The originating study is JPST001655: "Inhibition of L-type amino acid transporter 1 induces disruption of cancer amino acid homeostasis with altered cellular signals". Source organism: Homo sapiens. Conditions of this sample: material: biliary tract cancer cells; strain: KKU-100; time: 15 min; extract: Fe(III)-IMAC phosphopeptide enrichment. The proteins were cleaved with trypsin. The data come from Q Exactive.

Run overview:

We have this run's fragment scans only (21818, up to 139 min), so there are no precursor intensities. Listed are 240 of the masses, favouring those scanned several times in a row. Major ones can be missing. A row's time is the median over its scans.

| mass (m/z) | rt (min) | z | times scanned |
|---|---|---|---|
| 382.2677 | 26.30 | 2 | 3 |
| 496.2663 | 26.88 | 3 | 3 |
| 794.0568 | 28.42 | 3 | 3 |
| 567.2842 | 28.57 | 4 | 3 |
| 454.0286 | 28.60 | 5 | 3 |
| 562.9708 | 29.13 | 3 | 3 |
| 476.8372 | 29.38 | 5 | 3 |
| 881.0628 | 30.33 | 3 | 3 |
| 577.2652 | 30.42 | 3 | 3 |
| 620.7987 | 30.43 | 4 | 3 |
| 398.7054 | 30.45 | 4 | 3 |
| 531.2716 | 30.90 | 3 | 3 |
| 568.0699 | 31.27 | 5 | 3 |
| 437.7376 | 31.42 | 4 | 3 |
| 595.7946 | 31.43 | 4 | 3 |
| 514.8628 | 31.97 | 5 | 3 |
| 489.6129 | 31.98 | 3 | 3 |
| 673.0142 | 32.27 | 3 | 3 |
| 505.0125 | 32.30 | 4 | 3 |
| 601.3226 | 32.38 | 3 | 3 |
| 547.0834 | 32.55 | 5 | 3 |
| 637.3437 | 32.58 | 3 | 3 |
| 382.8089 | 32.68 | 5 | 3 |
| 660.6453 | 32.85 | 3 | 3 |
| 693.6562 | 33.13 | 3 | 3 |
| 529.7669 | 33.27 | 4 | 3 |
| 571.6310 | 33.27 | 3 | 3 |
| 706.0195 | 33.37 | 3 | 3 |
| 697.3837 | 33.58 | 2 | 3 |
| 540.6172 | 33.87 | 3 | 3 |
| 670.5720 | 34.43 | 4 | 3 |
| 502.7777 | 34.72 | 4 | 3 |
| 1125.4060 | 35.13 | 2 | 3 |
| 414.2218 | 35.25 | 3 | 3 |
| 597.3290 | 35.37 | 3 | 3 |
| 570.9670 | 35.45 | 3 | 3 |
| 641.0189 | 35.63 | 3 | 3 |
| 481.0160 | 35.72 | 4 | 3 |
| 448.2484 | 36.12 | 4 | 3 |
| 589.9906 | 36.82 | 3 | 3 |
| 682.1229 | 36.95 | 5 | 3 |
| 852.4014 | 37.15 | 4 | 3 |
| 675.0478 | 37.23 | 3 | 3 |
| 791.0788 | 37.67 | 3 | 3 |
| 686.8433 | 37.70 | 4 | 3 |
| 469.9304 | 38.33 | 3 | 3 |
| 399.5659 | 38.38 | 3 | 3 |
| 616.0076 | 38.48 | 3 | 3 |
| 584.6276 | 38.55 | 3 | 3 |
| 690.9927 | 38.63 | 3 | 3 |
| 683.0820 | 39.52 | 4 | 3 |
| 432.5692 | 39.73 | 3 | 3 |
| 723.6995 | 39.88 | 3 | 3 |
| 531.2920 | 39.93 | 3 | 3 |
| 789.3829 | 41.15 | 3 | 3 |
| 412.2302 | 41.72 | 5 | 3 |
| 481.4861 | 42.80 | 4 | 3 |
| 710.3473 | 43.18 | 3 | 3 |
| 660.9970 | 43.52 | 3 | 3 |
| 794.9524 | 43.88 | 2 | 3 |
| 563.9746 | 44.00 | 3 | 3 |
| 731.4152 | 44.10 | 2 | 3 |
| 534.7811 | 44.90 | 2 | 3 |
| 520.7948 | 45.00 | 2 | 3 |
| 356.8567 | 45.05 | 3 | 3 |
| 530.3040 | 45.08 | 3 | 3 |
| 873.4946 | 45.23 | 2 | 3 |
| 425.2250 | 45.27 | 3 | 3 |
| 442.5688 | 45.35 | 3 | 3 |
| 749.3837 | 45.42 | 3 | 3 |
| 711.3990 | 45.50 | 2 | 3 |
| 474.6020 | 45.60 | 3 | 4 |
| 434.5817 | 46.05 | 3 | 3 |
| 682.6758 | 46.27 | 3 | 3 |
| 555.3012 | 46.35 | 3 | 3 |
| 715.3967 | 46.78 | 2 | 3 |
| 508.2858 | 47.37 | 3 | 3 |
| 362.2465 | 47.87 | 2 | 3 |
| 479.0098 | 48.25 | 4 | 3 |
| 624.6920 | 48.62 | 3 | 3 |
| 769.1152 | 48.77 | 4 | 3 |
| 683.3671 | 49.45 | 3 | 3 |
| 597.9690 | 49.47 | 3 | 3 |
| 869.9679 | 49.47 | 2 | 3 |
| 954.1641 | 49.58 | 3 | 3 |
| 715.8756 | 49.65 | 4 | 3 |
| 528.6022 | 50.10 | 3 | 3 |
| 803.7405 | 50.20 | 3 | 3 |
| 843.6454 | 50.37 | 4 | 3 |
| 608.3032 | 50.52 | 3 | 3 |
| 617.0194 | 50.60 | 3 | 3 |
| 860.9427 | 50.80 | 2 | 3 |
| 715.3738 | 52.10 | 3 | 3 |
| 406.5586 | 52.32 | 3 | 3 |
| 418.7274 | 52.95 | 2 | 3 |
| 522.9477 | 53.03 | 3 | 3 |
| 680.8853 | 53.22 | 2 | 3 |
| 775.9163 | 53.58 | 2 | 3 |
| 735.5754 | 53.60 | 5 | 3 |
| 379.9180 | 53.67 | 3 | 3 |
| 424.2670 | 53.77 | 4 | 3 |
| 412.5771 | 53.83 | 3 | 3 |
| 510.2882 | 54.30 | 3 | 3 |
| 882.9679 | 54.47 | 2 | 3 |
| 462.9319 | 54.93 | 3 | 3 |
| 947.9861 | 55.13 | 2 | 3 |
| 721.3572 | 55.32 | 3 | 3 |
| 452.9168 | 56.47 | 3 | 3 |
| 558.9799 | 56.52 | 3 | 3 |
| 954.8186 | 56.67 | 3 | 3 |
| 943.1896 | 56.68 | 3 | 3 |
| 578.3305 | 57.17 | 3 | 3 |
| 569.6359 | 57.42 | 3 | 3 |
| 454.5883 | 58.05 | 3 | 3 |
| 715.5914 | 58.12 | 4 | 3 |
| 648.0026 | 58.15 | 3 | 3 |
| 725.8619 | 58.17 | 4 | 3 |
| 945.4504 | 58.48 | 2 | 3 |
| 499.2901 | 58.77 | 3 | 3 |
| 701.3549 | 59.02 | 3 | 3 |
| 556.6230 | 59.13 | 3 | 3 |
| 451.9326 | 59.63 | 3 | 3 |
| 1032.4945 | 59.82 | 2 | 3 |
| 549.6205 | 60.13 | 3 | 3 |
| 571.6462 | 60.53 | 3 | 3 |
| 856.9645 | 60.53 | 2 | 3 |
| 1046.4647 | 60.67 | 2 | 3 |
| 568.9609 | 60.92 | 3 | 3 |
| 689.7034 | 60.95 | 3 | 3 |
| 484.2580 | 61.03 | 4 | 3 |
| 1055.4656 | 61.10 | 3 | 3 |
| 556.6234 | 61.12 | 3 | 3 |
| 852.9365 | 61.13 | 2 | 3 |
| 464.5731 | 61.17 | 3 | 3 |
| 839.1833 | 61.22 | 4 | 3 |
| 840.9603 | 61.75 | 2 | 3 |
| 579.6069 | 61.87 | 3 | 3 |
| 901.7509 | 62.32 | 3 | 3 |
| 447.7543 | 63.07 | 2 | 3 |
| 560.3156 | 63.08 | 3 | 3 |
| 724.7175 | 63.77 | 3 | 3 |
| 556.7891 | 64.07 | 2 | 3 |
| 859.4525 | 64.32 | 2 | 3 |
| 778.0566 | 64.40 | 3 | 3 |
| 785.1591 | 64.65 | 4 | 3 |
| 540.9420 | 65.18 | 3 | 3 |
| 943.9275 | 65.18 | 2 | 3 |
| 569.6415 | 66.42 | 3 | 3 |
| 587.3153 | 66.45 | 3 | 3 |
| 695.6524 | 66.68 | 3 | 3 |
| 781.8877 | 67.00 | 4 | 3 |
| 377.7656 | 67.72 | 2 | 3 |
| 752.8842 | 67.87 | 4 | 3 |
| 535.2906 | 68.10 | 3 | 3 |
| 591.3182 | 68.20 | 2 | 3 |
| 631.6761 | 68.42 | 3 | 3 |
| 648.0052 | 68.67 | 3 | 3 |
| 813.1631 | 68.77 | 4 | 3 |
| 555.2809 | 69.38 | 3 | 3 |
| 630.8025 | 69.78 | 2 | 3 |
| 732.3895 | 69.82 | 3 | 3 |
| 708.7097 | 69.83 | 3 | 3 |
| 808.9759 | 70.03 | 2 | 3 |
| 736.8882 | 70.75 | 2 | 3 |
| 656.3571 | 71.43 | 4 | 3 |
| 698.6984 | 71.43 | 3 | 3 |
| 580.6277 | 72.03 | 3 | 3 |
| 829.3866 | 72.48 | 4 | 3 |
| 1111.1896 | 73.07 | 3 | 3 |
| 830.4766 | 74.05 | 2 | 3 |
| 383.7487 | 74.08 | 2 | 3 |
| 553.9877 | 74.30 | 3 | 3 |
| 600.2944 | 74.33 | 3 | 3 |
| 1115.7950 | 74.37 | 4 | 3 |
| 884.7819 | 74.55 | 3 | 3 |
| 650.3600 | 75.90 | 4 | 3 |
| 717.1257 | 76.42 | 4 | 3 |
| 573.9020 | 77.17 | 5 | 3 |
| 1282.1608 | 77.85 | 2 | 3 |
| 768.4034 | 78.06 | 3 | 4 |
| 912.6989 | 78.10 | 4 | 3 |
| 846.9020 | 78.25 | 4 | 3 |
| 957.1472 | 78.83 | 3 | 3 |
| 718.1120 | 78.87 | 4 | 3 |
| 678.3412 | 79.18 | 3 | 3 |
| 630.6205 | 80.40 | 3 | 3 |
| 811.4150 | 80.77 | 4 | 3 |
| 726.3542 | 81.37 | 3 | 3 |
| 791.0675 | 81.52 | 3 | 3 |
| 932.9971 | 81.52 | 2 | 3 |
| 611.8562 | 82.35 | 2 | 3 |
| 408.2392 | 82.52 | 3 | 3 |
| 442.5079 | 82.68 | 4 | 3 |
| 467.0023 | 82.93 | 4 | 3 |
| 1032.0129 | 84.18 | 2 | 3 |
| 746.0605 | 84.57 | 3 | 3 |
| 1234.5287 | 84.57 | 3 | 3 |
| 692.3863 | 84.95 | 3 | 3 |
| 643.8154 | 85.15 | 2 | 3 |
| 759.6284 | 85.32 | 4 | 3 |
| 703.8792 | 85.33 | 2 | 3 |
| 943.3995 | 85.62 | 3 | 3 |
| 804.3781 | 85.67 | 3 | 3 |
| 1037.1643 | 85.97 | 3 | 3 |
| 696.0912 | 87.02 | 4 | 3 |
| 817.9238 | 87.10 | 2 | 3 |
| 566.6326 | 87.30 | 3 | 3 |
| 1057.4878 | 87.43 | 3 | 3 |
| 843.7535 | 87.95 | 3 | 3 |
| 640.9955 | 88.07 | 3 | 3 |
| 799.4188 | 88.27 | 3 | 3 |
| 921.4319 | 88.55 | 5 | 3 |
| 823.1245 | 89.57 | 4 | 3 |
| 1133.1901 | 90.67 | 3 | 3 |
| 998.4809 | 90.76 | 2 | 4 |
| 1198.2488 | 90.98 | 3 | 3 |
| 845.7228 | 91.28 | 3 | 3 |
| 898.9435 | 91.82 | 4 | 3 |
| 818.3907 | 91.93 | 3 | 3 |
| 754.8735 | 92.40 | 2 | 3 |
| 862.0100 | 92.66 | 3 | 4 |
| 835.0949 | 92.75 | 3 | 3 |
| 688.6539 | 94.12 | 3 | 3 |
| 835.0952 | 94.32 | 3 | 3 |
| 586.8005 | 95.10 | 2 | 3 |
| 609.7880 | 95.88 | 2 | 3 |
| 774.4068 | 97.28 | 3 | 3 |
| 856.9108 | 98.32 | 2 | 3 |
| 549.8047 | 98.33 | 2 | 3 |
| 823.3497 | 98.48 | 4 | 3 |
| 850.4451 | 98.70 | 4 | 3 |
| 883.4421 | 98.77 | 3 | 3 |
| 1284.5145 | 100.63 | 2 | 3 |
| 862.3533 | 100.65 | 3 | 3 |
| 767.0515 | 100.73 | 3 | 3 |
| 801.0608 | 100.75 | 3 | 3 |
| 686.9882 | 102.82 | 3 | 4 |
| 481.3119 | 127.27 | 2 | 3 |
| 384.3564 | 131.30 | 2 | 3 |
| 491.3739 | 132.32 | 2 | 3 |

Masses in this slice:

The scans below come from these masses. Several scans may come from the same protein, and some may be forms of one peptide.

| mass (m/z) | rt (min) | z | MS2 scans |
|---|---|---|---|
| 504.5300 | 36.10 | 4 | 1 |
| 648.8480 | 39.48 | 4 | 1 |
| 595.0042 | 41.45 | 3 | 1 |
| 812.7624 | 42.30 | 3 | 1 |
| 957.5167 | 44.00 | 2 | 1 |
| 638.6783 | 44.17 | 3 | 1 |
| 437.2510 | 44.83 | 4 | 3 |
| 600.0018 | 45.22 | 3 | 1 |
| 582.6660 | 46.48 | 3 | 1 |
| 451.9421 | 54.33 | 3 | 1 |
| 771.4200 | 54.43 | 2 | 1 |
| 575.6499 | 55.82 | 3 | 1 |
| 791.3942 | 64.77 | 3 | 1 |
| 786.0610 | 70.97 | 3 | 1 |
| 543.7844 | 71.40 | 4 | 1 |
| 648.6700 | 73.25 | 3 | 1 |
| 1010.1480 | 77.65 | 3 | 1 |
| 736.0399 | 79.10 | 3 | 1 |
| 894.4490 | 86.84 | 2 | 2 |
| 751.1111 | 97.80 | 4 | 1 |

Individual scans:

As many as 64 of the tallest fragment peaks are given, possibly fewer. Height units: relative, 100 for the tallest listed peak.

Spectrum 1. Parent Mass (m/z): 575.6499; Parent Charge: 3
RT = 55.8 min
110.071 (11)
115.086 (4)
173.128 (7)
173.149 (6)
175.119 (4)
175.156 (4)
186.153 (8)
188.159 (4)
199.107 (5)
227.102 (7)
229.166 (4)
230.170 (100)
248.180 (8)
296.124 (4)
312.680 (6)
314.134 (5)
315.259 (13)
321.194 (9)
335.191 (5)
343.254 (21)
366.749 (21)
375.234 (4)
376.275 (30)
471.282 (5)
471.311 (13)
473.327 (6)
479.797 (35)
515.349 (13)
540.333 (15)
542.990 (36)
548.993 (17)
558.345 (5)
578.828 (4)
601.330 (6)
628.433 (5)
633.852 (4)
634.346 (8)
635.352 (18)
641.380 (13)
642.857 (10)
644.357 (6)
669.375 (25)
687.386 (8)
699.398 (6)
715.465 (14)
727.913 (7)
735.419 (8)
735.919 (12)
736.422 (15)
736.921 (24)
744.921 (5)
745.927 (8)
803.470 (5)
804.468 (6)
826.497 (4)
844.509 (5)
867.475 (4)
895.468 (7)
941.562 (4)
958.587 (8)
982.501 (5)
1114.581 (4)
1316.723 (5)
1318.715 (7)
Proposed peptide: (+229.16)-LQS(+79.97)EPESIRK(+229.16)
Match confidence: 99%
Other contenders: none
Labelled peaks:
* 376.275 = y1 +K(+229.16)
* 366.749 = y4²⁺ +SIR
* 958.587 = y6 +PE
* 479.797 = y6²⁺
* 343.254 = b1 +(+229.16)-L
* 471.311 = b2 +Q
* 515.349 = y2-NH3
* 628.433 = y3-NH3
* 715.465 = y4-NH3
* 844.509 = y5-NH3
* 941.562 = y6-NH3
* 471.282 = y6-NH3²⁺
* 578.828 = y8-H3PO4²⁺
* 642.857 = y9-H3PO4²⁺
* 540.333 = b3-H3PO4
* 669.375 = b4-H3PO4
* 895.468 = b6-H3PO4
* 982.501 = b7-H3PO4
* 315.259 = a1
* 542.990 = parent-H3PO4³⁺
* 199.107 = internal EP-CO
* 227.102 = internal EP
* 296.124 = internal PES-H2O
* 314.134 = internal PES
* 230.170 = whole tag

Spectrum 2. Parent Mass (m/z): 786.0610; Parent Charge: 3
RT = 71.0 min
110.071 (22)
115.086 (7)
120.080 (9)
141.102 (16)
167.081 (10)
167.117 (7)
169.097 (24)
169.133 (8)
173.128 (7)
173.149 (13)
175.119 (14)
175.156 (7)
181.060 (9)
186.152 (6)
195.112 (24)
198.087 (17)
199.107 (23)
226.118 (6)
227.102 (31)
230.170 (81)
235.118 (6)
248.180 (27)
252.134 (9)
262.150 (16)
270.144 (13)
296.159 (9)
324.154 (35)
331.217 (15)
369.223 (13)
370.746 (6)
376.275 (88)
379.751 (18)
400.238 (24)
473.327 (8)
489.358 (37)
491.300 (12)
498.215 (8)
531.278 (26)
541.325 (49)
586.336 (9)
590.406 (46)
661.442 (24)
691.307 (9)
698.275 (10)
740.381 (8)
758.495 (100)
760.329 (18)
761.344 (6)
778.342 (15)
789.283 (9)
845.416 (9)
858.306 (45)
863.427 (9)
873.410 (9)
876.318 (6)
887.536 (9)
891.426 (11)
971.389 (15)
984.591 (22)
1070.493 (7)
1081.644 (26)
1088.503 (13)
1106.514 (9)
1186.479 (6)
Proposed peptide: (+229.16)-TS(+79.97)MC(+57.02)SIQSAPPEPATLK(+229.16)
Match confidence: 98%
Other contenders: none
Labelled peaks:
* 376.275 = y1 +K(+229.16)
* 489.358 = y2 +L
* 590.406 = y3 +T
* 661.442 = y4 +A
* 758.495 = y5 +P
* 379.751 = y5²⁺
* 887.536 = y6 +E
* 984.591 = y7 +P
* 1081.644 = y8 +P
* 541.325 = y8²⁺
* 331.217 = b1 +(+229.16)-T
* 498.215 = b2 +S(+79.97)
* 789.283 = b4 +MC(+57.02)
* 876.318 = b5 +S
* 370.746 = y5-H2O²⁺
* 400.238 = b2-H3PO4
* 531.278 = b3-H3PO4
* 691.307 = b4-H3PO4
* 778.342 = b5-H3PO4
* 858.306 = b5-H2O
* 891.426 = b6-H3PO4
* 971.389 = b6-H2O
* 1106.514 = b8-H3PO4
* 1186.479 = b8-H2O
* 141.102 = internal AP-CO
* 167.117 = internal PP-CO
* 169.097 = internal AP
* 195.112 = internal PP
* 199.107 = internal PE-CO
* 227.102 = internal PE
* 252.134 = internal PAT-H2O
* 270.144 = internal PAT
* 324.154 = internal PPE
* 230.170 = whole tag

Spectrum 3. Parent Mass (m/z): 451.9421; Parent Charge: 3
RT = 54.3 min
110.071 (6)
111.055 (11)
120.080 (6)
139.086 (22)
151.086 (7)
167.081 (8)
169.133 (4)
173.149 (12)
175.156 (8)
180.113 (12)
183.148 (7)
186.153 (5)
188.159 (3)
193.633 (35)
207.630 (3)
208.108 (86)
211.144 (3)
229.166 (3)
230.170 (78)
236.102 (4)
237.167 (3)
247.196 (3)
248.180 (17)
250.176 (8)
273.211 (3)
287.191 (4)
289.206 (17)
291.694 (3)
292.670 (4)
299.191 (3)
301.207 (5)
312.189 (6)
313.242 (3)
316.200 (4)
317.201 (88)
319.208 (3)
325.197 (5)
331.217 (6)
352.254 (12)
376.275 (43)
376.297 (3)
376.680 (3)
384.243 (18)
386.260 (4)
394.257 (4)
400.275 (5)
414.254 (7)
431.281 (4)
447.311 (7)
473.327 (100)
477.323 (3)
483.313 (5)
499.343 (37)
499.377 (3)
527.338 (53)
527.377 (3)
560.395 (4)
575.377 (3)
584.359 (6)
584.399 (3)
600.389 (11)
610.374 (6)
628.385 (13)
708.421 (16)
Proposed peptide: no peptide assigned

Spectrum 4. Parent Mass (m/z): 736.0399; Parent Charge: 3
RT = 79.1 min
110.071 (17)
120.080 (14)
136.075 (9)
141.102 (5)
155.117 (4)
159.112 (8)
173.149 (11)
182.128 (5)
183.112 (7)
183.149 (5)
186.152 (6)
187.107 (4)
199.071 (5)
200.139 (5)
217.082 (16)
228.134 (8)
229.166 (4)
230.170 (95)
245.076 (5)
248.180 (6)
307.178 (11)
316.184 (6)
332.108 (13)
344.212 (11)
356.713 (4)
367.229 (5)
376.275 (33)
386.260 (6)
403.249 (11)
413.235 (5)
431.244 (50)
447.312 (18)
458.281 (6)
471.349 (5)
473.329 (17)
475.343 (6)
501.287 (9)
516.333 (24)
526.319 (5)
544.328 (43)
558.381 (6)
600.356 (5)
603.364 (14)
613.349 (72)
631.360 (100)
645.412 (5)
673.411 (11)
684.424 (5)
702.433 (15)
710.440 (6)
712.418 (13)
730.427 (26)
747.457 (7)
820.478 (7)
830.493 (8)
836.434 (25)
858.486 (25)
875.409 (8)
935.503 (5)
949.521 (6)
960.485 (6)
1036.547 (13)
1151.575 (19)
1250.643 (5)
Proposed peptide: (+229.16)-GGSISVQVNSIK(+229.16)FDS(+79.97)E picked at isotope +1
Match confidence: 60%
Other contenders: (+229.16)-GGSISVQVN(+0.98)S(+79.97)IK(+229.16)FDSE, probability 35%
Labelled peaks, taking the likeliest candidate:
* 344.212 = b2 +(+229.16)-GG
* 431.244 = b3 +S
* 544.328 = b4 +I
* 631.360 = b5 +S
* 730.427 = b6 +V
* 858.486 = b7 +Q
* 217.082 = y2-H3PO4
* 332.108 = y3-H3PO4
* 836.434 = y5-H3PO4
* 949.521 = y6-H3PO4
* 1036.547 = y7-H3PO4
* 413.235 = b3-H2O
* 526.319 = b4-H2O
* 613.349 = b5-H2O
* 712.418 = b6-H2O
* 403.249 = a3
* 516.333 = a4
* 603.364 = a5
* 702.433 = a6
* 830.493 = a7
* 159.112 = internal SV-CO
* 187.107 = internal SV
* 200.139 = internal VQ-CO
* 228.134 = internal VQ
* 471.349 = internal IK(+229.16)
* 558.381 = internal SIK(+229.16)
* 120.080 = Imm-F
* 230.170 = whole tag

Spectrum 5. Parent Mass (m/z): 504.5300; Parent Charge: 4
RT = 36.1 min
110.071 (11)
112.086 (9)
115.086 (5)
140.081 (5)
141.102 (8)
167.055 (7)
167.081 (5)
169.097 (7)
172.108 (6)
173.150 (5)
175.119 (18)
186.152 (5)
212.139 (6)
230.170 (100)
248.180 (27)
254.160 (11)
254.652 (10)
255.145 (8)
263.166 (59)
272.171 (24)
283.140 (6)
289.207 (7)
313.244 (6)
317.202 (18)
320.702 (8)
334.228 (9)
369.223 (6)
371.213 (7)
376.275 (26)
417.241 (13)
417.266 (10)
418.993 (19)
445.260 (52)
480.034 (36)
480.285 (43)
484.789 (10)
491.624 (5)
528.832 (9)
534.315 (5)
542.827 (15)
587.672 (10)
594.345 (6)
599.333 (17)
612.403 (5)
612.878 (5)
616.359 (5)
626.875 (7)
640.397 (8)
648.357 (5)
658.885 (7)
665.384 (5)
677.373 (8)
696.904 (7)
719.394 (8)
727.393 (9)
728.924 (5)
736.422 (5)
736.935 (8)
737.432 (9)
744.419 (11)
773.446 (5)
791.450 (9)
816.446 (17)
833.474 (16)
Proposed peptide: (+229.16)-SQPGQK(+229.16)PAAS(+79.97)PRPR
Match confidence: 99%
Other contenders: none
Labelled peaks:
* 175.119 = y1 +R
* 272.171 = y2 +P
* 263.166 = y4²⁺ +PR
* 317.202 = b1 +(+229.16)-S
* 445.260 = b2 +Q
* 599.333 = b4 +PG
* 727.393 = b5 +Q
* 542.827 = b6²⁺ +K(+229.16)
* 626.875 = b8²⁺ +PA
* 254.160 = y2-H2O
* 255.145 = y2-NH3
* 254.652 = y4-NH3²⁺
* 594.345 = y5-H3PO4
* 665.384 = y6-H3PO4
* 736.422 = y7-H3PO4
* 833.474 = y8-H3PO4
* 417.241 = y8-H3PO4²⁺
* 736.935 = y12-H3PO4²⁺
* 534.315 = b6-NH3²⁺
* 696.904 = b10-H3PO4²⁺
* 289.207 = a1
* 417.266 = a2
* 480.034 = parent-H3PO4⁴⁺
* 141.102 = internal PA-CO
* 169.097 = internal PA
* 283.140 = internal QPG
* 640.397 = internal PGQK(+229.16)
* 112.086 = Imm-R-NH3
* 230.170 = whole tag
* 480.285 = parent-H3PO4⁴⁺ 13C
* 737.432 = y12-H3PO4²⁺ 13C

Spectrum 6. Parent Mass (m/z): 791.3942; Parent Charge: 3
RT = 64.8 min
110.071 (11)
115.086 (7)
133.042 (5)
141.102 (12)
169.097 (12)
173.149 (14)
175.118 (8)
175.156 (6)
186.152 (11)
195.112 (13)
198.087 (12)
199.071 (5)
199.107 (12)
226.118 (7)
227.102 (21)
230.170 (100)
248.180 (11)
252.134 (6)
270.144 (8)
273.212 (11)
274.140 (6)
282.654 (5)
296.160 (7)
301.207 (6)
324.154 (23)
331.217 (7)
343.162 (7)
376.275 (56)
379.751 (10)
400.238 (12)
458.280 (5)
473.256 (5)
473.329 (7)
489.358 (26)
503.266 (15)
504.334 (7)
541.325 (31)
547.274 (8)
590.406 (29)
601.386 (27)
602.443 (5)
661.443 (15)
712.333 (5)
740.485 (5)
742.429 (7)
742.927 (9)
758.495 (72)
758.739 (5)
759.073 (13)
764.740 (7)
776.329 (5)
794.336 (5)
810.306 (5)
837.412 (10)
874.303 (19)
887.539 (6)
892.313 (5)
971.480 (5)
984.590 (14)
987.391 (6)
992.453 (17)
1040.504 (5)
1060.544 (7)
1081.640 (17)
Against scan 2, this peptide measures about 16.00 Da heavier. Shared peaks include that scan's y3, y4, y5, y5²⁺, y6, y7, y8 and y8²⁺. Moved by the same mass: scan 2's b5 to 892.313.
Proposed peptide: (+229.16)-TS(+79.97)M(+15.99)C(+57.02)SIQSAPPEPATLK(+229.16)
Match confidence: 98%
Other contenders: none
Labelled peaks:
* 376.275 = y1 +K(+229.16)
* 489.358 = y2 +L
* 590.406 = y3 +T
* 661.443 = y4 +A
* 758.495 = y5 +P
* 379.751 = y5²⁺
* 887.539 = y6 +E
* 984.590 = y7 +P
* 1081.640 = y8 +P
* 541.325 = y8²⁺
* 331.217 = b1 +(+229.16)-T
* 892.313 = b5
* 740.485 = y5-H2O
* 400.238 = b2-H3PO4
* 547.274 = b3-H3PO4
* 794.336 = b5-H3PO4
* 874.303 = b5-H2O
* 987.391 = b6-H2O
* 141.102 = internal AP-CO
* 169.097 = internal AP
* 195.112 = internal PP
* 199.107 = internal PE-CO
* 227.102 = internal PE
* 252.134 = internal PAT-H2O
* 270.144 = internal PAT
* 324.154 = internal PPE
* 133.042 = Imm-C(cam)
* 230.170 = whole tag

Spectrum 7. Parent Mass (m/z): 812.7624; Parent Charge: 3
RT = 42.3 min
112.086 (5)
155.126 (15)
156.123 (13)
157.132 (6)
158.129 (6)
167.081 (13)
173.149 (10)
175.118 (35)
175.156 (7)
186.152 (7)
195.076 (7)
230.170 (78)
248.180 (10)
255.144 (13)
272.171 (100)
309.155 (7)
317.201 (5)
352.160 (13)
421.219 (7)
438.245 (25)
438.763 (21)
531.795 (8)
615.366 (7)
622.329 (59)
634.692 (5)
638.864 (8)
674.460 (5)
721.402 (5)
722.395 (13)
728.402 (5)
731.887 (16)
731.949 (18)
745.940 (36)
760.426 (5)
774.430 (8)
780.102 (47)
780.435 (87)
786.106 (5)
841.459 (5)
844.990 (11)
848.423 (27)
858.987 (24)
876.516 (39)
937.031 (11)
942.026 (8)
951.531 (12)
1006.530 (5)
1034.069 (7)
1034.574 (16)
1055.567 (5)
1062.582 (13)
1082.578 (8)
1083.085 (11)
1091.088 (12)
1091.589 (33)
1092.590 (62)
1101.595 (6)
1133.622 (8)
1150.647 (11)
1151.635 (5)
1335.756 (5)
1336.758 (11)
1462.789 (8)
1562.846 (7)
Proposed peptide: (+229.16)-SK(+229.16)SDGEAK(+229.16)PEPSPS(+79.97)PR
Match confidence: 90%
Other contenders: (+229.16)-SK(+229.16)SDGEAK(+229.16)PEPS(+79.97)PSPR, probability 10%
Positional isomers that this scan does not fully resolve.
Labelled peaks, taking the likeliest candidate:
* 175.118 = y1 +R
* 272.171 = y2 +P
* 317.201 = b1 +(+229.16)-S
* 674.460 = b2 +K(+229.16)
* 876.516 = b4 +SD
* 438.763 = b4²⁺
* 1062.582 = b6 +GE
* 531.795 = b6²⁺
* 1133.622 = b7 +A
* 745.940 = b8²⁺ +K(+229.16)
* 858.987 = b10²⁺ +PE
* 255.144 = y2-NH3
* 438.245 = y4-H3PO4
* 622.329 = y6-H3PO4
* 848.423 = y8-H3PO4
* 638.864 = y10-H3PO4²⁺
* 1462.789 = y12-H3PO4
* 731.887 = y12-H3PO4²⁺
* 942.026 = b12-H2O²⁺
* 1034.069 = b14-H3PO4²⁺
* 780.102 = parent-H3PO4³⁺
* 615.366 = internal GEAK(+229.16)
* 112.086 = Imm-R-NH3
* 230.170 = whole tag
* 780.435 = parent-H3PO4³⁺ 13C

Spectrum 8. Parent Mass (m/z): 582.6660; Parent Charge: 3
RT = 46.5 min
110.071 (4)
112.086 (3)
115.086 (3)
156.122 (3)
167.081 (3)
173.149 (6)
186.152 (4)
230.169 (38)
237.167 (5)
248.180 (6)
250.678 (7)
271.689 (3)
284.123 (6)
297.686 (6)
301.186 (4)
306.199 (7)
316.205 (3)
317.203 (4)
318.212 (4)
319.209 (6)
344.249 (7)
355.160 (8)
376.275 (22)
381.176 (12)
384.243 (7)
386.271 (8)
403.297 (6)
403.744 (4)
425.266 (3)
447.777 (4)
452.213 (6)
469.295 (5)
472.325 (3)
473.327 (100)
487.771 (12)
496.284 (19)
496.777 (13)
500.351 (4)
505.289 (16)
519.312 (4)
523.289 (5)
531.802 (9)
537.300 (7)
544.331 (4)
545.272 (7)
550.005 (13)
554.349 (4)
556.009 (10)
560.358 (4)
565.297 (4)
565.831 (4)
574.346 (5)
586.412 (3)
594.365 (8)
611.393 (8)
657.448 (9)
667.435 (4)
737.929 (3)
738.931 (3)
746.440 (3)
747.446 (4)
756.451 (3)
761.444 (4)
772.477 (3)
Proposed peptide: (+229.16)-RRS(+79.97)PPADAIPK(+229.16)
Match confidence: 99%
Other contenders: none
Labelled peaks:
* 376.275 = y1 +K(+229.16)
* 473.327 = y2 +P
* 237.167 = y2²⁺
* 586.412 = y3 +I
* 657.448 = y4 +A
* 772.477 = y5 +D
* 519.312 = y8²⁺ +PPA
* 386.271 = b1 +(+229.16)-R
* 271.689 = b2²⁺ +R
* 545.272 = b7²⁺
* 611.393 = b3-H3PO4
* 306.199 = b3-H3PO4²⁺
* 496.284 = b7-H3PO4²⁺
* 531.802 = b8-H3PO4²⁺
* 550.005 = parent-H3PO4³⁺
* 284.123 = internal PAD
* 355.160 = internal PADA
* 381.176 = internal PPAD
* 452.213 = internal PPADA
* 565.297 = internal PPADAI
* 112.086 = Imm-R-NH3
* 230.169 = whole tag

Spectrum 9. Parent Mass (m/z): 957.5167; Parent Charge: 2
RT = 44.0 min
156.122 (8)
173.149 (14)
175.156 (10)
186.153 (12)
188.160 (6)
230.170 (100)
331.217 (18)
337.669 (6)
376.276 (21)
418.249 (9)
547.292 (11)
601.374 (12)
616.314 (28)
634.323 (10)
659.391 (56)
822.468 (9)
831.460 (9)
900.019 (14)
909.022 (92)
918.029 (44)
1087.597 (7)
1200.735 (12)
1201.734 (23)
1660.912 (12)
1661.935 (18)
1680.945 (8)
Proposed peptide: (+229.16)-TSES(+79.97)PSK(+229.16)PGEK(+229.16)
Match confidence: 90%
Other contenders: (+229.16)-TSESPS(+79.97)K(+229.16)PGEK(+229.16), probability 10%
Positional isomers that this scan does not fully resolve.
Labelled peaks, taking the likeliest candidate:
* 376.276 = y1 +K(+229.16)
* 659.391 = y4 +PGE
* 1200.735 = y7 +PSK(+229.16)
* 331.217 = b1 +(+229.16)-T
* 418.249 = b2 +S
* 547.292 = b3 +E
* 616.314 = b4-H3PO4
* 230.170 = whole tag

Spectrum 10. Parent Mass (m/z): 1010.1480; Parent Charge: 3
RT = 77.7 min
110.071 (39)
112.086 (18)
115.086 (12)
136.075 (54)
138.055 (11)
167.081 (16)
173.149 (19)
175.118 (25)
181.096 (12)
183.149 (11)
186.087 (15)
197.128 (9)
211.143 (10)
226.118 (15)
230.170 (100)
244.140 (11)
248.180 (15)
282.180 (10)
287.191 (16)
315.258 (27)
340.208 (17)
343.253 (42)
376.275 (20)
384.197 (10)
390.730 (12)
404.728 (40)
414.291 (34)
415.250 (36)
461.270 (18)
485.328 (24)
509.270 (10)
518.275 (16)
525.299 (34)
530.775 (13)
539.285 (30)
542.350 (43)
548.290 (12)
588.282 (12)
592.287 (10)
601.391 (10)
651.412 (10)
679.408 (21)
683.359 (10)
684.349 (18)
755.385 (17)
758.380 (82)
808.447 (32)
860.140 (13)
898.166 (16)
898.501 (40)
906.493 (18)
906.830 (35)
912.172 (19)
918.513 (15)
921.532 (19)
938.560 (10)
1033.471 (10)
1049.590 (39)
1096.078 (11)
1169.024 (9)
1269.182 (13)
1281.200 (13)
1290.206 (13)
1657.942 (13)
Proposed peptide: unassigned

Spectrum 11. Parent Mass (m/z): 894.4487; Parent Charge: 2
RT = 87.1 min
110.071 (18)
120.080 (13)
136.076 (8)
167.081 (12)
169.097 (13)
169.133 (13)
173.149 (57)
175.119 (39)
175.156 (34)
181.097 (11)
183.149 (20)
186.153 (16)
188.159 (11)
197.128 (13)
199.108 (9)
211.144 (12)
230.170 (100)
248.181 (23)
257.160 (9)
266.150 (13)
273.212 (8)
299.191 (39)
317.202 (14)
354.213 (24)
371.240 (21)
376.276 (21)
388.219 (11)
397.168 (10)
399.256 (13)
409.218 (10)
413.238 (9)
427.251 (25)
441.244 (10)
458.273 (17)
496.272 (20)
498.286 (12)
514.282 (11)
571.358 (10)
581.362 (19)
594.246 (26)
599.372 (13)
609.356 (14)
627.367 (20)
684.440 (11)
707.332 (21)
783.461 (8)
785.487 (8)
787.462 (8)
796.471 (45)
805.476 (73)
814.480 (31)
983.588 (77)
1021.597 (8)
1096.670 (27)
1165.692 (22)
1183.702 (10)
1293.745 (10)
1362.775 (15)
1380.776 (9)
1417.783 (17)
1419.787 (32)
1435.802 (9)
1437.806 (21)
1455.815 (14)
Proposed peptide: (+229.16)-S(+79.97)QS(+79.97)LPTTLLSPVR
Match confidence: 98%
Other contenders: none
Labelled peaks:
* 175.119 = y1 +R
* 371.240 = y3 +PV
* 458.273 = y4 +S
* 571.358 = y5 +L
* 684.440 = y6 +L
* 785.487 = y7 +T
* 983.588 = y9 +PT
* 1096.670 = y10 +L
* 397.168 = b1 +(+229.16)-S(+79.97)
* 257.160 = y2-NH3
* 354.213 = y3-NH3
* 441.244 = y4-NH3
* 1165.692 = y11-H3PO4
* 1293.745 = y12-H3PO4
* 427.251 = b2-H3PO4
* 594.246 = b3-H3PO4
* 707.332 = b4-H3PO4
* 413.238 = internal LPTT
* 230.170 = whole tag

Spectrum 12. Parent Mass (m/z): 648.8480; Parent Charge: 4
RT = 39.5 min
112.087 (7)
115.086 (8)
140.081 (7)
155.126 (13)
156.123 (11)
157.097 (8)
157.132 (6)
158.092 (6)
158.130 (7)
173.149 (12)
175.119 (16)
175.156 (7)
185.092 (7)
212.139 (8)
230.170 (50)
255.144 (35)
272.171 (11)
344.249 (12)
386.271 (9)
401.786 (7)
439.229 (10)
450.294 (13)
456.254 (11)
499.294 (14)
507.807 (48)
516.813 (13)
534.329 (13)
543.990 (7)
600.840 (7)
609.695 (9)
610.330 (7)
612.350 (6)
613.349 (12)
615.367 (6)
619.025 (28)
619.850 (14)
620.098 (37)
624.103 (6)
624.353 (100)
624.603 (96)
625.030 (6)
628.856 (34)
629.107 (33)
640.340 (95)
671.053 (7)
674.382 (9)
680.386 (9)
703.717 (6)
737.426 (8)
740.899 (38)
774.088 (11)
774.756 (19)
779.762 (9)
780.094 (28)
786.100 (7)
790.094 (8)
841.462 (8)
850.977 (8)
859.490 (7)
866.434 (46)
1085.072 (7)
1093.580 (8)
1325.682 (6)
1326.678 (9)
Proposed peptide: (+229.16)-RSK(+229.16)S(+79.97)DGEAK(+229.16)PEPSPSPR
Match confidence: 55%
Other contenders: (+229.16)-RS(+79.97)K(+229.16)SDGEAK(+229.16)PEPSPSPR, probability 45%
Positional isomers that this scan does not fully resolve.
Labelled peaks, taking the likeliest candidate:
* 175.119 = y1 +R
* 272.171 = y2 +P
* 456.254 = y4 +PS
* 640.340 = y6 +PS
* 866.434 = y8 +PE
* 612.350 = y9²⁺ +K(+229.16)
* 740.899 = y12²⁺ +GEA
* 386.271 = b1 +(+229.16)-R
* 158.092 = y1-NH3
* 255.144 = y2-NH3
* 439.229 = y4-NH3
* 450.294 = b4-H3PO4²⁺
* 507.807 = b5-H3PO4²⁺
* 600.840 = b7-H3PO4²⁺
* 624.353 = parent-H3PO4⁴⁺
* 615.367 = internal GEAK(+229.16)
* 112.087 = Imm-R-NH3
* 230.170 = whole tag
* 624.603 = parent-H3PO4⁴⁺ 13C

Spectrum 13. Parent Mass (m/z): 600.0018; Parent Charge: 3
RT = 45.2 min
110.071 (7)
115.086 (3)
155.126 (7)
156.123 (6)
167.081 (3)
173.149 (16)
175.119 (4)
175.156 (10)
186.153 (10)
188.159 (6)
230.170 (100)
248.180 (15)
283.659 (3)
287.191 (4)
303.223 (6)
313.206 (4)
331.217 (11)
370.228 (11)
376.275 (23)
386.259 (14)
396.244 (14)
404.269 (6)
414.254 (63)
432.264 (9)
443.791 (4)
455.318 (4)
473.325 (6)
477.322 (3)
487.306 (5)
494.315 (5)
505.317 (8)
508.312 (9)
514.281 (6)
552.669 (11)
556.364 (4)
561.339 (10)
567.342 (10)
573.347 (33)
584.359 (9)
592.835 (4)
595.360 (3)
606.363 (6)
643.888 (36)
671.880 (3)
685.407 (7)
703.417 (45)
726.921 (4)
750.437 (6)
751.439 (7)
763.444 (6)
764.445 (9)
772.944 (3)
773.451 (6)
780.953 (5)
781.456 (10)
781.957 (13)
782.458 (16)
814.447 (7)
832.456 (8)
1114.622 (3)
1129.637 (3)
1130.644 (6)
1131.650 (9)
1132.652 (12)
Proposed peptide: (+229.16)-TT(+79.97)PK(+229.16)EPTEK(+229.16)
Match confidence: 95%
Other contenders: none
Labelled peaks:
* 376.275 = y1 +K(+229.16)
* 505.317 = y2 +E
* 606.363 = y3 +T
* 703.417 = y4 +P
* 832.456 = y5 +E
* 595.360 = y6²⁺ +K(+229.16)
* 643.888 = y7²⁺ +P
* 331.217 = b1 +(+229.16)-T
* 487.306 = y2-H2O
* 685.407 = y4-H2O
* 814.447 = y5-H2O
* 414.254 = b2-H3PO4
* 303.223 = a1
* 567.342 = parent-H3PO4³⁺
* 584.359 = internal PK(+229.16)E
* 782.458 = internal PK(+229.16)EPT
* 230.170 = whole tag

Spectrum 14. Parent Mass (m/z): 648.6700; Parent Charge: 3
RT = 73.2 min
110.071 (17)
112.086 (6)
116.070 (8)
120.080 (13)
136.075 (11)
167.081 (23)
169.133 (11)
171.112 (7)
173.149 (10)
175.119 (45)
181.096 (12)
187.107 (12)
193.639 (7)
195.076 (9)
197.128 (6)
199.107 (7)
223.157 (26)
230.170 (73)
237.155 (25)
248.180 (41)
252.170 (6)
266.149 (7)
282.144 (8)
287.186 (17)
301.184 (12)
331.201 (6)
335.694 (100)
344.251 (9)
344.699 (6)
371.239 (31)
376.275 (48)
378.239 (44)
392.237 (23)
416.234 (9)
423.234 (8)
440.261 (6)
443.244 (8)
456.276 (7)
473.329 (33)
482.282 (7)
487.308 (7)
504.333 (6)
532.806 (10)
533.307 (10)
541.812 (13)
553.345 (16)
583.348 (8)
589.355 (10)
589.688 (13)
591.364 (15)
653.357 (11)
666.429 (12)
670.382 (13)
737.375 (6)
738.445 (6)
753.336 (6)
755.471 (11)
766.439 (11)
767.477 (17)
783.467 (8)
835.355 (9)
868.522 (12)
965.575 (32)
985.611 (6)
Proposed peptide: (+229.16)-RSQS(+79.97)LPTTLLS(+79.97)PVR
Match confidence: 55%
Other contenders: none
Labelled peaks:
* 175.119 = y1 +R
* 371.239 = y3 +PV
* 193.639 = b1²⁺ +(+229.16)-R
* 237.155 = b2²⁺ +S
* 301.184 = b3²⁺ +Q
* 440.261 = y4-H3PO4
* 553.345 = y5-H3PO4
* 666.429 = y6-H3PO4
* 767.477 = y7-H3PO4
* 868.522 = y8-H3PO4
* 965.575 = y9-H3PO4
* 456.276 = b2-NH3
* 583.348 = b3-H2O
* 670.382 = b4-H3PO4
* 335.694 = b4-H3PO4²⁺
* 783.467 = b5-H3PO4
* 392.237 = b5-H3PO4²⁺
* 541.812 = b8-H3PO4²⁺
* 112.086 = Imm-R-NH3
* 230.170 = whole tag

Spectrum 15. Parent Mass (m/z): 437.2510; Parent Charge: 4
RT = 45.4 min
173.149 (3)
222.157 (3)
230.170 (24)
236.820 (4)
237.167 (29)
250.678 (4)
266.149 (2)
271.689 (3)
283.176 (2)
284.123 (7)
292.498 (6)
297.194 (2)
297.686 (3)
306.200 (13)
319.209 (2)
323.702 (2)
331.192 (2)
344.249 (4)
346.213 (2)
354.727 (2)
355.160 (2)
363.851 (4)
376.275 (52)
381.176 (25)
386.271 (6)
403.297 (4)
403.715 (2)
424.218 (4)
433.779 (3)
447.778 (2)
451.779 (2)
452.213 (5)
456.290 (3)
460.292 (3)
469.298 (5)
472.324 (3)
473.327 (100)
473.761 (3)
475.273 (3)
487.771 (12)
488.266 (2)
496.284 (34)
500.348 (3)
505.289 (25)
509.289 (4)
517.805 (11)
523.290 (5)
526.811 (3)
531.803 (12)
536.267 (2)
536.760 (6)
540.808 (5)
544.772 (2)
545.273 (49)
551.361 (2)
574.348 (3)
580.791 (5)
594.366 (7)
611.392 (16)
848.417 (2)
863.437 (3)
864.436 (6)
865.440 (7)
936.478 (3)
The same neutral mass as scan 8, in a different charge state. Recurring here: scan 8's b1, b2²⁺, b7²⁺, y1, y2 and y2²⁺.
Proposed peptide: (+229.16)-RRS(+79.97)PPADAIPK(+229.16)
Match confidence: 99%
Other contenders: none
Labelled peaks:
* 376.275 = y1 +K(+229.16)
* 473.327 = y2 +P
* 237.167 = y2²⁺
* 386.271 = b1 +(+229.16)-R
* 271.689 = b2²⁺ +R
* 403.715 = b4²⁺ +S(+79.97)P
* 545.273 = b7²⁺ +PAD
* 363.851 = b7³⁺
* 580.791 = b8²⁺ +A
* 611.392 = b3-H3PO4
* 306.200 = b3-H3PO4²⁺
* 354.727 = b4-H3PO4²⁺
* 496.284 = b7-H3PO4²⁺
* 536.267 = b7-H2O²⁺
* 536.760 = b7-NH3²⁺
* 531.803 = b8-H3PO4²⁺
* 266.149 = internal PPA
* 284.123 = internal PAD
* 355.160 = internal PADA
* 381.176 = internal PPAD
* 452.213 = internal PPADA
* 230.170 = whole tag

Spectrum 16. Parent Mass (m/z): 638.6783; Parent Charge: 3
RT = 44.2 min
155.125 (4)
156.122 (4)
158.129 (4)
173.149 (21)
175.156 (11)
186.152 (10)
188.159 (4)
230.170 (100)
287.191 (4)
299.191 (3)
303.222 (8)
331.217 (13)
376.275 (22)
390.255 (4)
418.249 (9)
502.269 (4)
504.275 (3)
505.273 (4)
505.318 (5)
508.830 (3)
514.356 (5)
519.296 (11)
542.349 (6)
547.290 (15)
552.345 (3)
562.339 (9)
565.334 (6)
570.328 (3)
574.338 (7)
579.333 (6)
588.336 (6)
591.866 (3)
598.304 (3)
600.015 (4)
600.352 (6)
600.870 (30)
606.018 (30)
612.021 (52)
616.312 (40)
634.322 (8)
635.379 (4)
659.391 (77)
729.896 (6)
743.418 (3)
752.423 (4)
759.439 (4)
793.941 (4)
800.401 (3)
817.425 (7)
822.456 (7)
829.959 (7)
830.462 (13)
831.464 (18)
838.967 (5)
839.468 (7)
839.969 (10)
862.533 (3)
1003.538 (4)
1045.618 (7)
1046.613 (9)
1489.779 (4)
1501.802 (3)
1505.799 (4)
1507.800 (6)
The same neutral mass as scan 9, at another charge and at about the same time. Recurring here: scan 9's b1, b2, b3, y1 and y4.
Proposed peptide: (+229.16)-TSES(+79.97)PSK(+229.16)PGEK(+229.16)
Match confidence: 90%
Other contenders: (+229.16)-TSESPS(+79.97)K(+229.16)PGEK(+229.16), probability 10%
Positional isomers that this scan does not fully resolve.
Labelled peaks, taking the likeliest candidate:
* 376.275 = y1 +K(+229.16)
* 505.318 = y2 +E
* 562.339 = y3 +G
* 659.391 = y4 +P
* 508.830 = y5²⁺ +K(+229.16)
* 552.345 = y6²⁺ +S
* 600.870 = y7²⁺ +P
* 331.217 = b1 +(+229.16)-T
* 418.249 = b2 +S
* 547.290 = b3 +E
* 591.866 = y7-H2O²⁺
* 635.379 = y8-H3PO4²⁺
* 743.418 = y10-H3PO4²⁺
* 616.312 = b4-H3PO4
* 800.401 = b6-H3PO4
* 579.333 = b7-H3PO4²⁺
* 303.222 = a1
* 390.255 = a2
* 519.296 = a3
* 606.018 = parent-H3PO4³⁺
* 542.349 = internal PSK(+229.16)
* 230.170 = whole tag

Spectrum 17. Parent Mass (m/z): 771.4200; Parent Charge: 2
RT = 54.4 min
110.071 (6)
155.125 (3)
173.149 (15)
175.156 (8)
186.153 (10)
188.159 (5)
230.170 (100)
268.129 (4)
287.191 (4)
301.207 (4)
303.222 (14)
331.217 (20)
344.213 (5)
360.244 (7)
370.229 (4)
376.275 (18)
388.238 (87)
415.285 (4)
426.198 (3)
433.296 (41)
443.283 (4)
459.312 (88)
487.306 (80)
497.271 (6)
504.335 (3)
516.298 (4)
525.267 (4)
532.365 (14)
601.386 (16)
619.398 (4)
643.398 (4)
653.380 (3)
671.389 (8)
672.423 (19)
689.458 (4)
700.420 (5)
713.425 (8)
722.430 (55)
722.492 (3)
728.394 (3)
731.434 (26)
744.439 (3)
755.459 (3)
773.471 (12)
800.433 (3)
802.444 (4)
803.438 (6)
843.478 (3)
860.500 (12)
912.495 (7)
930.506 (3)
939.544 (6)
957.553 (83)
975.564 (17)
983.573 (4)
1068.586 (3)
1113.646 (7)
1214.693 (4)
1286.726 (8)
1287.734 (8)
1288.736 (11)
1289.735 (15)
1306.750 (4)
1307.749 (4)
Proposed peptide: (+229.16)-TGVPSTAS(+79.97)VGK(+229.16)
Match confidence: 99%
Other contenders: none
Labelled peaks:
* 376.275 = y1 +K(+229.16)
* 433.296 = y2 +G
* 532.365 = y3 +V
* 331.217 = b1 +(+229.16)-T
* 388.238 = b2 +G
* 487.306 = b3 +V
* 671.389 = b5 +PS
* 843.478 = b7 +TA
* 415.285 = y2-H2O
* 601.386 = y4-H3PO4
* 672.423 = y5-H3PO4
* 773.471 = y6-H3PO4
* 860.500 = y7-H3PO4
* 957.553 = y8-H3PO4
* 1113.646 = y10-H3PO4
* 370.229 = b2-H2O
* 653.380 = b5-H2O
* 912.495 = b8-H3PO4
* 1068.586 = b10-H3PO4
* 303.222 = a1
* 360.244 = a2
* 459.312 = a3
* 643.398 = a5
* 722.430 = parent-H3PO4²⁺
* 230.170 = whole tag

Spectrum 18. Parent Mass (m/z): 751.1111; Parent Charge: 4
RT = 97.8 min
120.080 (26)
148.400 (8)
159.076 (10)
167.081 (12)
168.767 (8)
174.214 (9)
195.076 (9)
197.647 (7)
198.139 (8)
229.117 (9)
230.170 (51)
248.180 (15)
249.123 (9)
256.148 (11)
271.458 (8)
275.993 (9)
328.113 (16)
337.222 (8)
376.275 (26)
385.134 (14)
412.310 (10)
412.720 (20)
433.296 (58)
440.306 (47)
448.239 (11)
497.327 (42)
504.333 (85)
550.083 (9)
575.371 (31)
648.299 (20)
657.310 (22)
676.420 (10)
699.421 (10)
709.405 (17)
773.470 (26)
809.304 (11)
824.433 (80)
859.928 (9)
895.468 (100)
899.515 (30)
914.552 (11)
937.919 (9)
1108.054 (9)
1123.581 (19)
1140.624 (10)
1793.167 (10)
Proposed peptide: (+229.16)-PIGPDDAIDALSSDFTC(+57.02)GS(+79.97)PTAAGK(+229.16)
Match confidence: 95%
Other contenders: none
Labelled peaks:
* 376.275 = y1 +K(+229.16)
* 433.296 = y2 +G
* 504.333 = y3 +A
* 575.371 = y4 +A
* 676.420 = y5 +T
* 773.470 = y6 +P
* 440.306 = b2 +(+229.16)-PI
* 497.327 = b3 +G
* 709.405 = b5 +PD
* 824.433 = b6 +D
* 895.468 = b7 +A
* 1123.581 = b9 +ID
* 899.515 = y8-H3PO4
* 412.310 = a2
* 229.117 = internal ID
* 249.123 = internal FT
* 328.113 = internal PDD
* 385.134 = internal GPDD
* 120.080 = Imm-F
* 230.170 = whole tag

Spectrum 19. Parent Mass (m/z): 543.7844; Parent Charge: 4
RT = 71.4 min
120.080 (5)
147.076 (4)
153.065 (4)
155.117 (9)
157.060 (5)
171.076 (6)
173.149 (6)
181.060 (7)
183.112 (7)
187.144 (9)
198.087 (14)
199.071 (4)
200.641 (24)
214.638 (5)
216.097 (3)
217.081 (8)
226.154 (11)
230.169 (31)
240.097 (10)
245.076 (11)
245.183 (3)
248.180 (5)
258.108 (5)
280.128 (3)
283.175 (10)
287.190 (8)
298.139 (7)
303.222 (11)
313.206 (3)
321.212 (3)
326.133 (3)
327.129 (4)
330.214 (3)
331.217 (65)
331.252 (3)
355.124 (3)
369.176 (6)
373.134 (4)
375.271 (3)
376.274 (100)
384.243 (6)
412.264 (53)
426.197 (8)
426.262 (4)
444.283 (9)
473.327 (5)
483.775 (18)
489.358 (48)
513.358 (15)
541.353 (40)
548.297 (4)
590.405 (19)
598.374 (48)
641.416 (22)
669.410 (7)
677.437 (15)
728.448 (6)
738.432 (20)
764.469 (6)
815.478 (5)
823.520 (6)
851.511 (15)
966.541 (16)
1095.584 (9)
Proposed peptide: (+229.16)-TPLGAS(+79.97)LDEQSSSTLK(+229.16)
Match confidence: 99%
Other contenders: none
Labelled peaks:
* 376.274 = y1 +K(+229.16)
* 489.358 = y2 +L
* 245.183 = y2²⁺
* 590.405 = y3 +T
* 677.437 = y4 +S
* 764.469 = y5 +S
* 331.217 = b1 +(+229.16)-T
* 541.353 = b3 +PL
* 598.374 = b4 +G
* 669.410 = b5 +A
* 287.190 = y3-NH3²⁺
* 330.214 = y4-H2O²⁺
* 738.432 = b6-H3PO4
* 966.541 = b8-H3PO4
* 1095.584 = b9-H3PO4
* 303.222 = a1
* 513.358 = a3
* 641.416 = a5
* 198.087 = internal QS-H2O
* 216.097 = internal QS
* 217.081 = internal DE-CO
* 240.097 = internal EQ-H2O
* 245.076 = internal DE
* 258.108 = internal EQ
* 355.124 = internal DEQ-H2O
* 373.134 = internal DEQ
* 230.169 = whole tag

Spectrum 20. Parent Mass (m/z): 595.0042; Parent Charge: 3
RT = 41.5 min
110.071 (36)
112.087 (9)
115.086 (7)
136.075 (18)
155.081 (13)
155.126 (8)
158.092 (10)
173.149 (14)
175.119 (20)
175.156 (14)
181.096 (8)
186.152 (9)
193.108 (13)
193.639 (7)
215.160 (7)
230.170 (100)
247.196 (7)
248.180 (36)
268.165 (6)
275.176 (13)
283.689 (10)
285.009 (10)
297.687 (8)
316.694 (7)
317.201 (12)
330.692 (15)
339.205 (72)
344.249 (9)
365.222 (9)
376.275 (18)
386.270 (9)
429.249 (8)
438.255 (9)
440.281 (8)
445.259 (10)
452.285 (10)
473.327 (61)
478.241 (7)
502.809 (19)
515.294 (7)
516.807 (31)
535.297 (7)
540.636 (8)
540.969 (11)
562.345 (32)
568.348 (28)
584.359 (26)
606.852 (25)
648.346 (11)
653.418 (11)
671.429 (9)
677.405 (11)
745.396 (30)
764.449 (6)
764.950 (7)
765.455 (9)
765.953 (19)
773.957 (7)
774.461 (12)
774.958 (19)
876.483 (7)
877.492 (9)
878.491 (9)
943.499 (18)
Proposed peptide: (+229.16)-SQTK(+229.16)EPT(+79.97)PK(+229.16)
Match confidence: 98%
Other contenders: none
Labelled peaks:
* 376.275 = y1 +K(+229.16)
* 473.327 = y2 +P
* 317.201 = b1 +(+229.16)-S
* 445.259 = b2 +Q
* 452.285 = b4²⁺ +TK(+229.16)
* 516.807 = b5²⁺ +E
* 653.418 = y4-H3PO4
* 606.852 = b7-H3PO4²⁺
* 562.345 = parent-H3PO4³⁺
* 584.359 = internal K(+229.16)EP
* 230.170 = whole tag

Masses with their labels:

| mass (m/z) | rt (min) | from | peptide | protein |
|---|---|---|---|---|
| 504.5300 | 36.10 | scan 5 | (+229.16)-SQPGQK(+229.16)PAAS(+79.97)PRPR | CAST |
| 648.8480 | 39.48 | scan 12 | (+229.16)-RSK(+229.16)S(+79.97)DGEAK(+229.16)PEPSPSPR (site uncertain) | DNMT1 |
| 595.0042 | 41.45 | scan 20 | (+229.16)-SQTK(+229.16)EPT(+79.97)PK(+229.16) | DNMT1 |
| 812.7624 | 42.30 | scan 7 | (+229.16)-SK(+229.16)SDGEAK(+229.16)PEPSPS(+79.97)PR (site uncertain) | DNMT1 |
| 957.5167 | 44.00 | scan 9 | (+229.16)-TSES(+79.97)PSK(+229.16)PGEK(+229.16) (site uncertain) | CAST |
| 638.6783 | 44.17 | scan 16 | (+229.16)-TSES(+79.97)PSK(+229.16)PGEK(+229.16) (site uncertain) | CAST |
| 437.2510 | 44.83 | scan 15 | (+229.16)-RRS(+79.97)PPADAIPK(+229.16) | RCC1 |
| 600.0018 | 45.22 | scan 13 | (+229.16)-TT(+79.97)PK(+229.16)EPTEK(+229.16) | DNMT1 |
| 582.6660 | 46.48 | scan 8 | (+229.16)-RRS(+79.97)PPADAIPK(+229.16) | RCC1 |
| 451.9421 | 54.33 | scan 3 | unlabelled | - |
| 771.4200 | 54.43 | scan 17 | (+229.16)-TGVPSTAS(+79.97)VGK(+229.16) | ITPRID2 |
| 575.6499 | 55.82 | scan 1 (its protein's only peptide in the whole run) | (+229.16)-LQS(+79.97)EPESIRK(+229.16) | CLTA (rests on one peptide) |
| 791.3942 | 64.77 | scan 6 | (+229.16)-TS(+79.97)M(+15.99)C(+57.02)SIQSAPPEPATLK(+229.16) | CAST (or a close relative) |
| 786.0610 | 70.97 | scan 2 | (+229.16)-TS(+79.97)MC(+57.02)SIQSAPPEPATLK(+229.16) | CAST (or a close relative) |
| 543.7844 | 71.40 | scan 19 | (+229.16)-TPLGAS(+79.97)LDEQSSSTLK(+229.16) | ITPRID2 |
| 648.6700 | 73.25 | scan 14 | (+229.16)-RSQS(+79.97)LPTTLLS(+79.97)PVR (uncertain) | ITPRID2, if the peptide is right |
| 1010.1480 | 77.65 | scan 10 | unlabelled | - |
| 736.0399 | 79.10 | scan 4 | (+229.16)-GGSISVQVNSIK(+229.16)FDS(+79.97)E picked at isotope +1 (modification uncertain) | NOLC1 |
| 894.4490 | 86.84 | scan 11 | (+229.16)-S(+79.97)QS(+79.97)LPTTLLSPVR | ITPRID2 |
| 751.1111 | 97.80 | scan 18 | (+229.16)-PIGPDDAIDALSSDFTC(+57.02)GS(+79.97)PTAAGK(+229.16) | CAST (or a close relative) |

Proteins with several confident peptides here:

- Scans 2, 5, 6, 9, 16 and 18: 4 peptides of Isoform 5 of Calpastatin (CAST, P20810-5). These scans cover residues 2-15, 31-41, 273-297 and 458-474 of its 756 residues. 2 of the peptides could also come from a close relative.
- Scans 7, 12, 13 and 20: 4 peptides of DNA (cytosine-5)-methyltransferase 1 (DNMT1, P26358). These scans cover residues 140-156, 247-255 and 327-335 of its 1616 residues.
- Scans 11, 17 and 19: 3 peptides of Protein ITPRID2 (ITPRID2, P28290). These scans cover residues 87-102, 737-749 and 1127-1137 of its 1259 residues. Scan 14 may belong here too.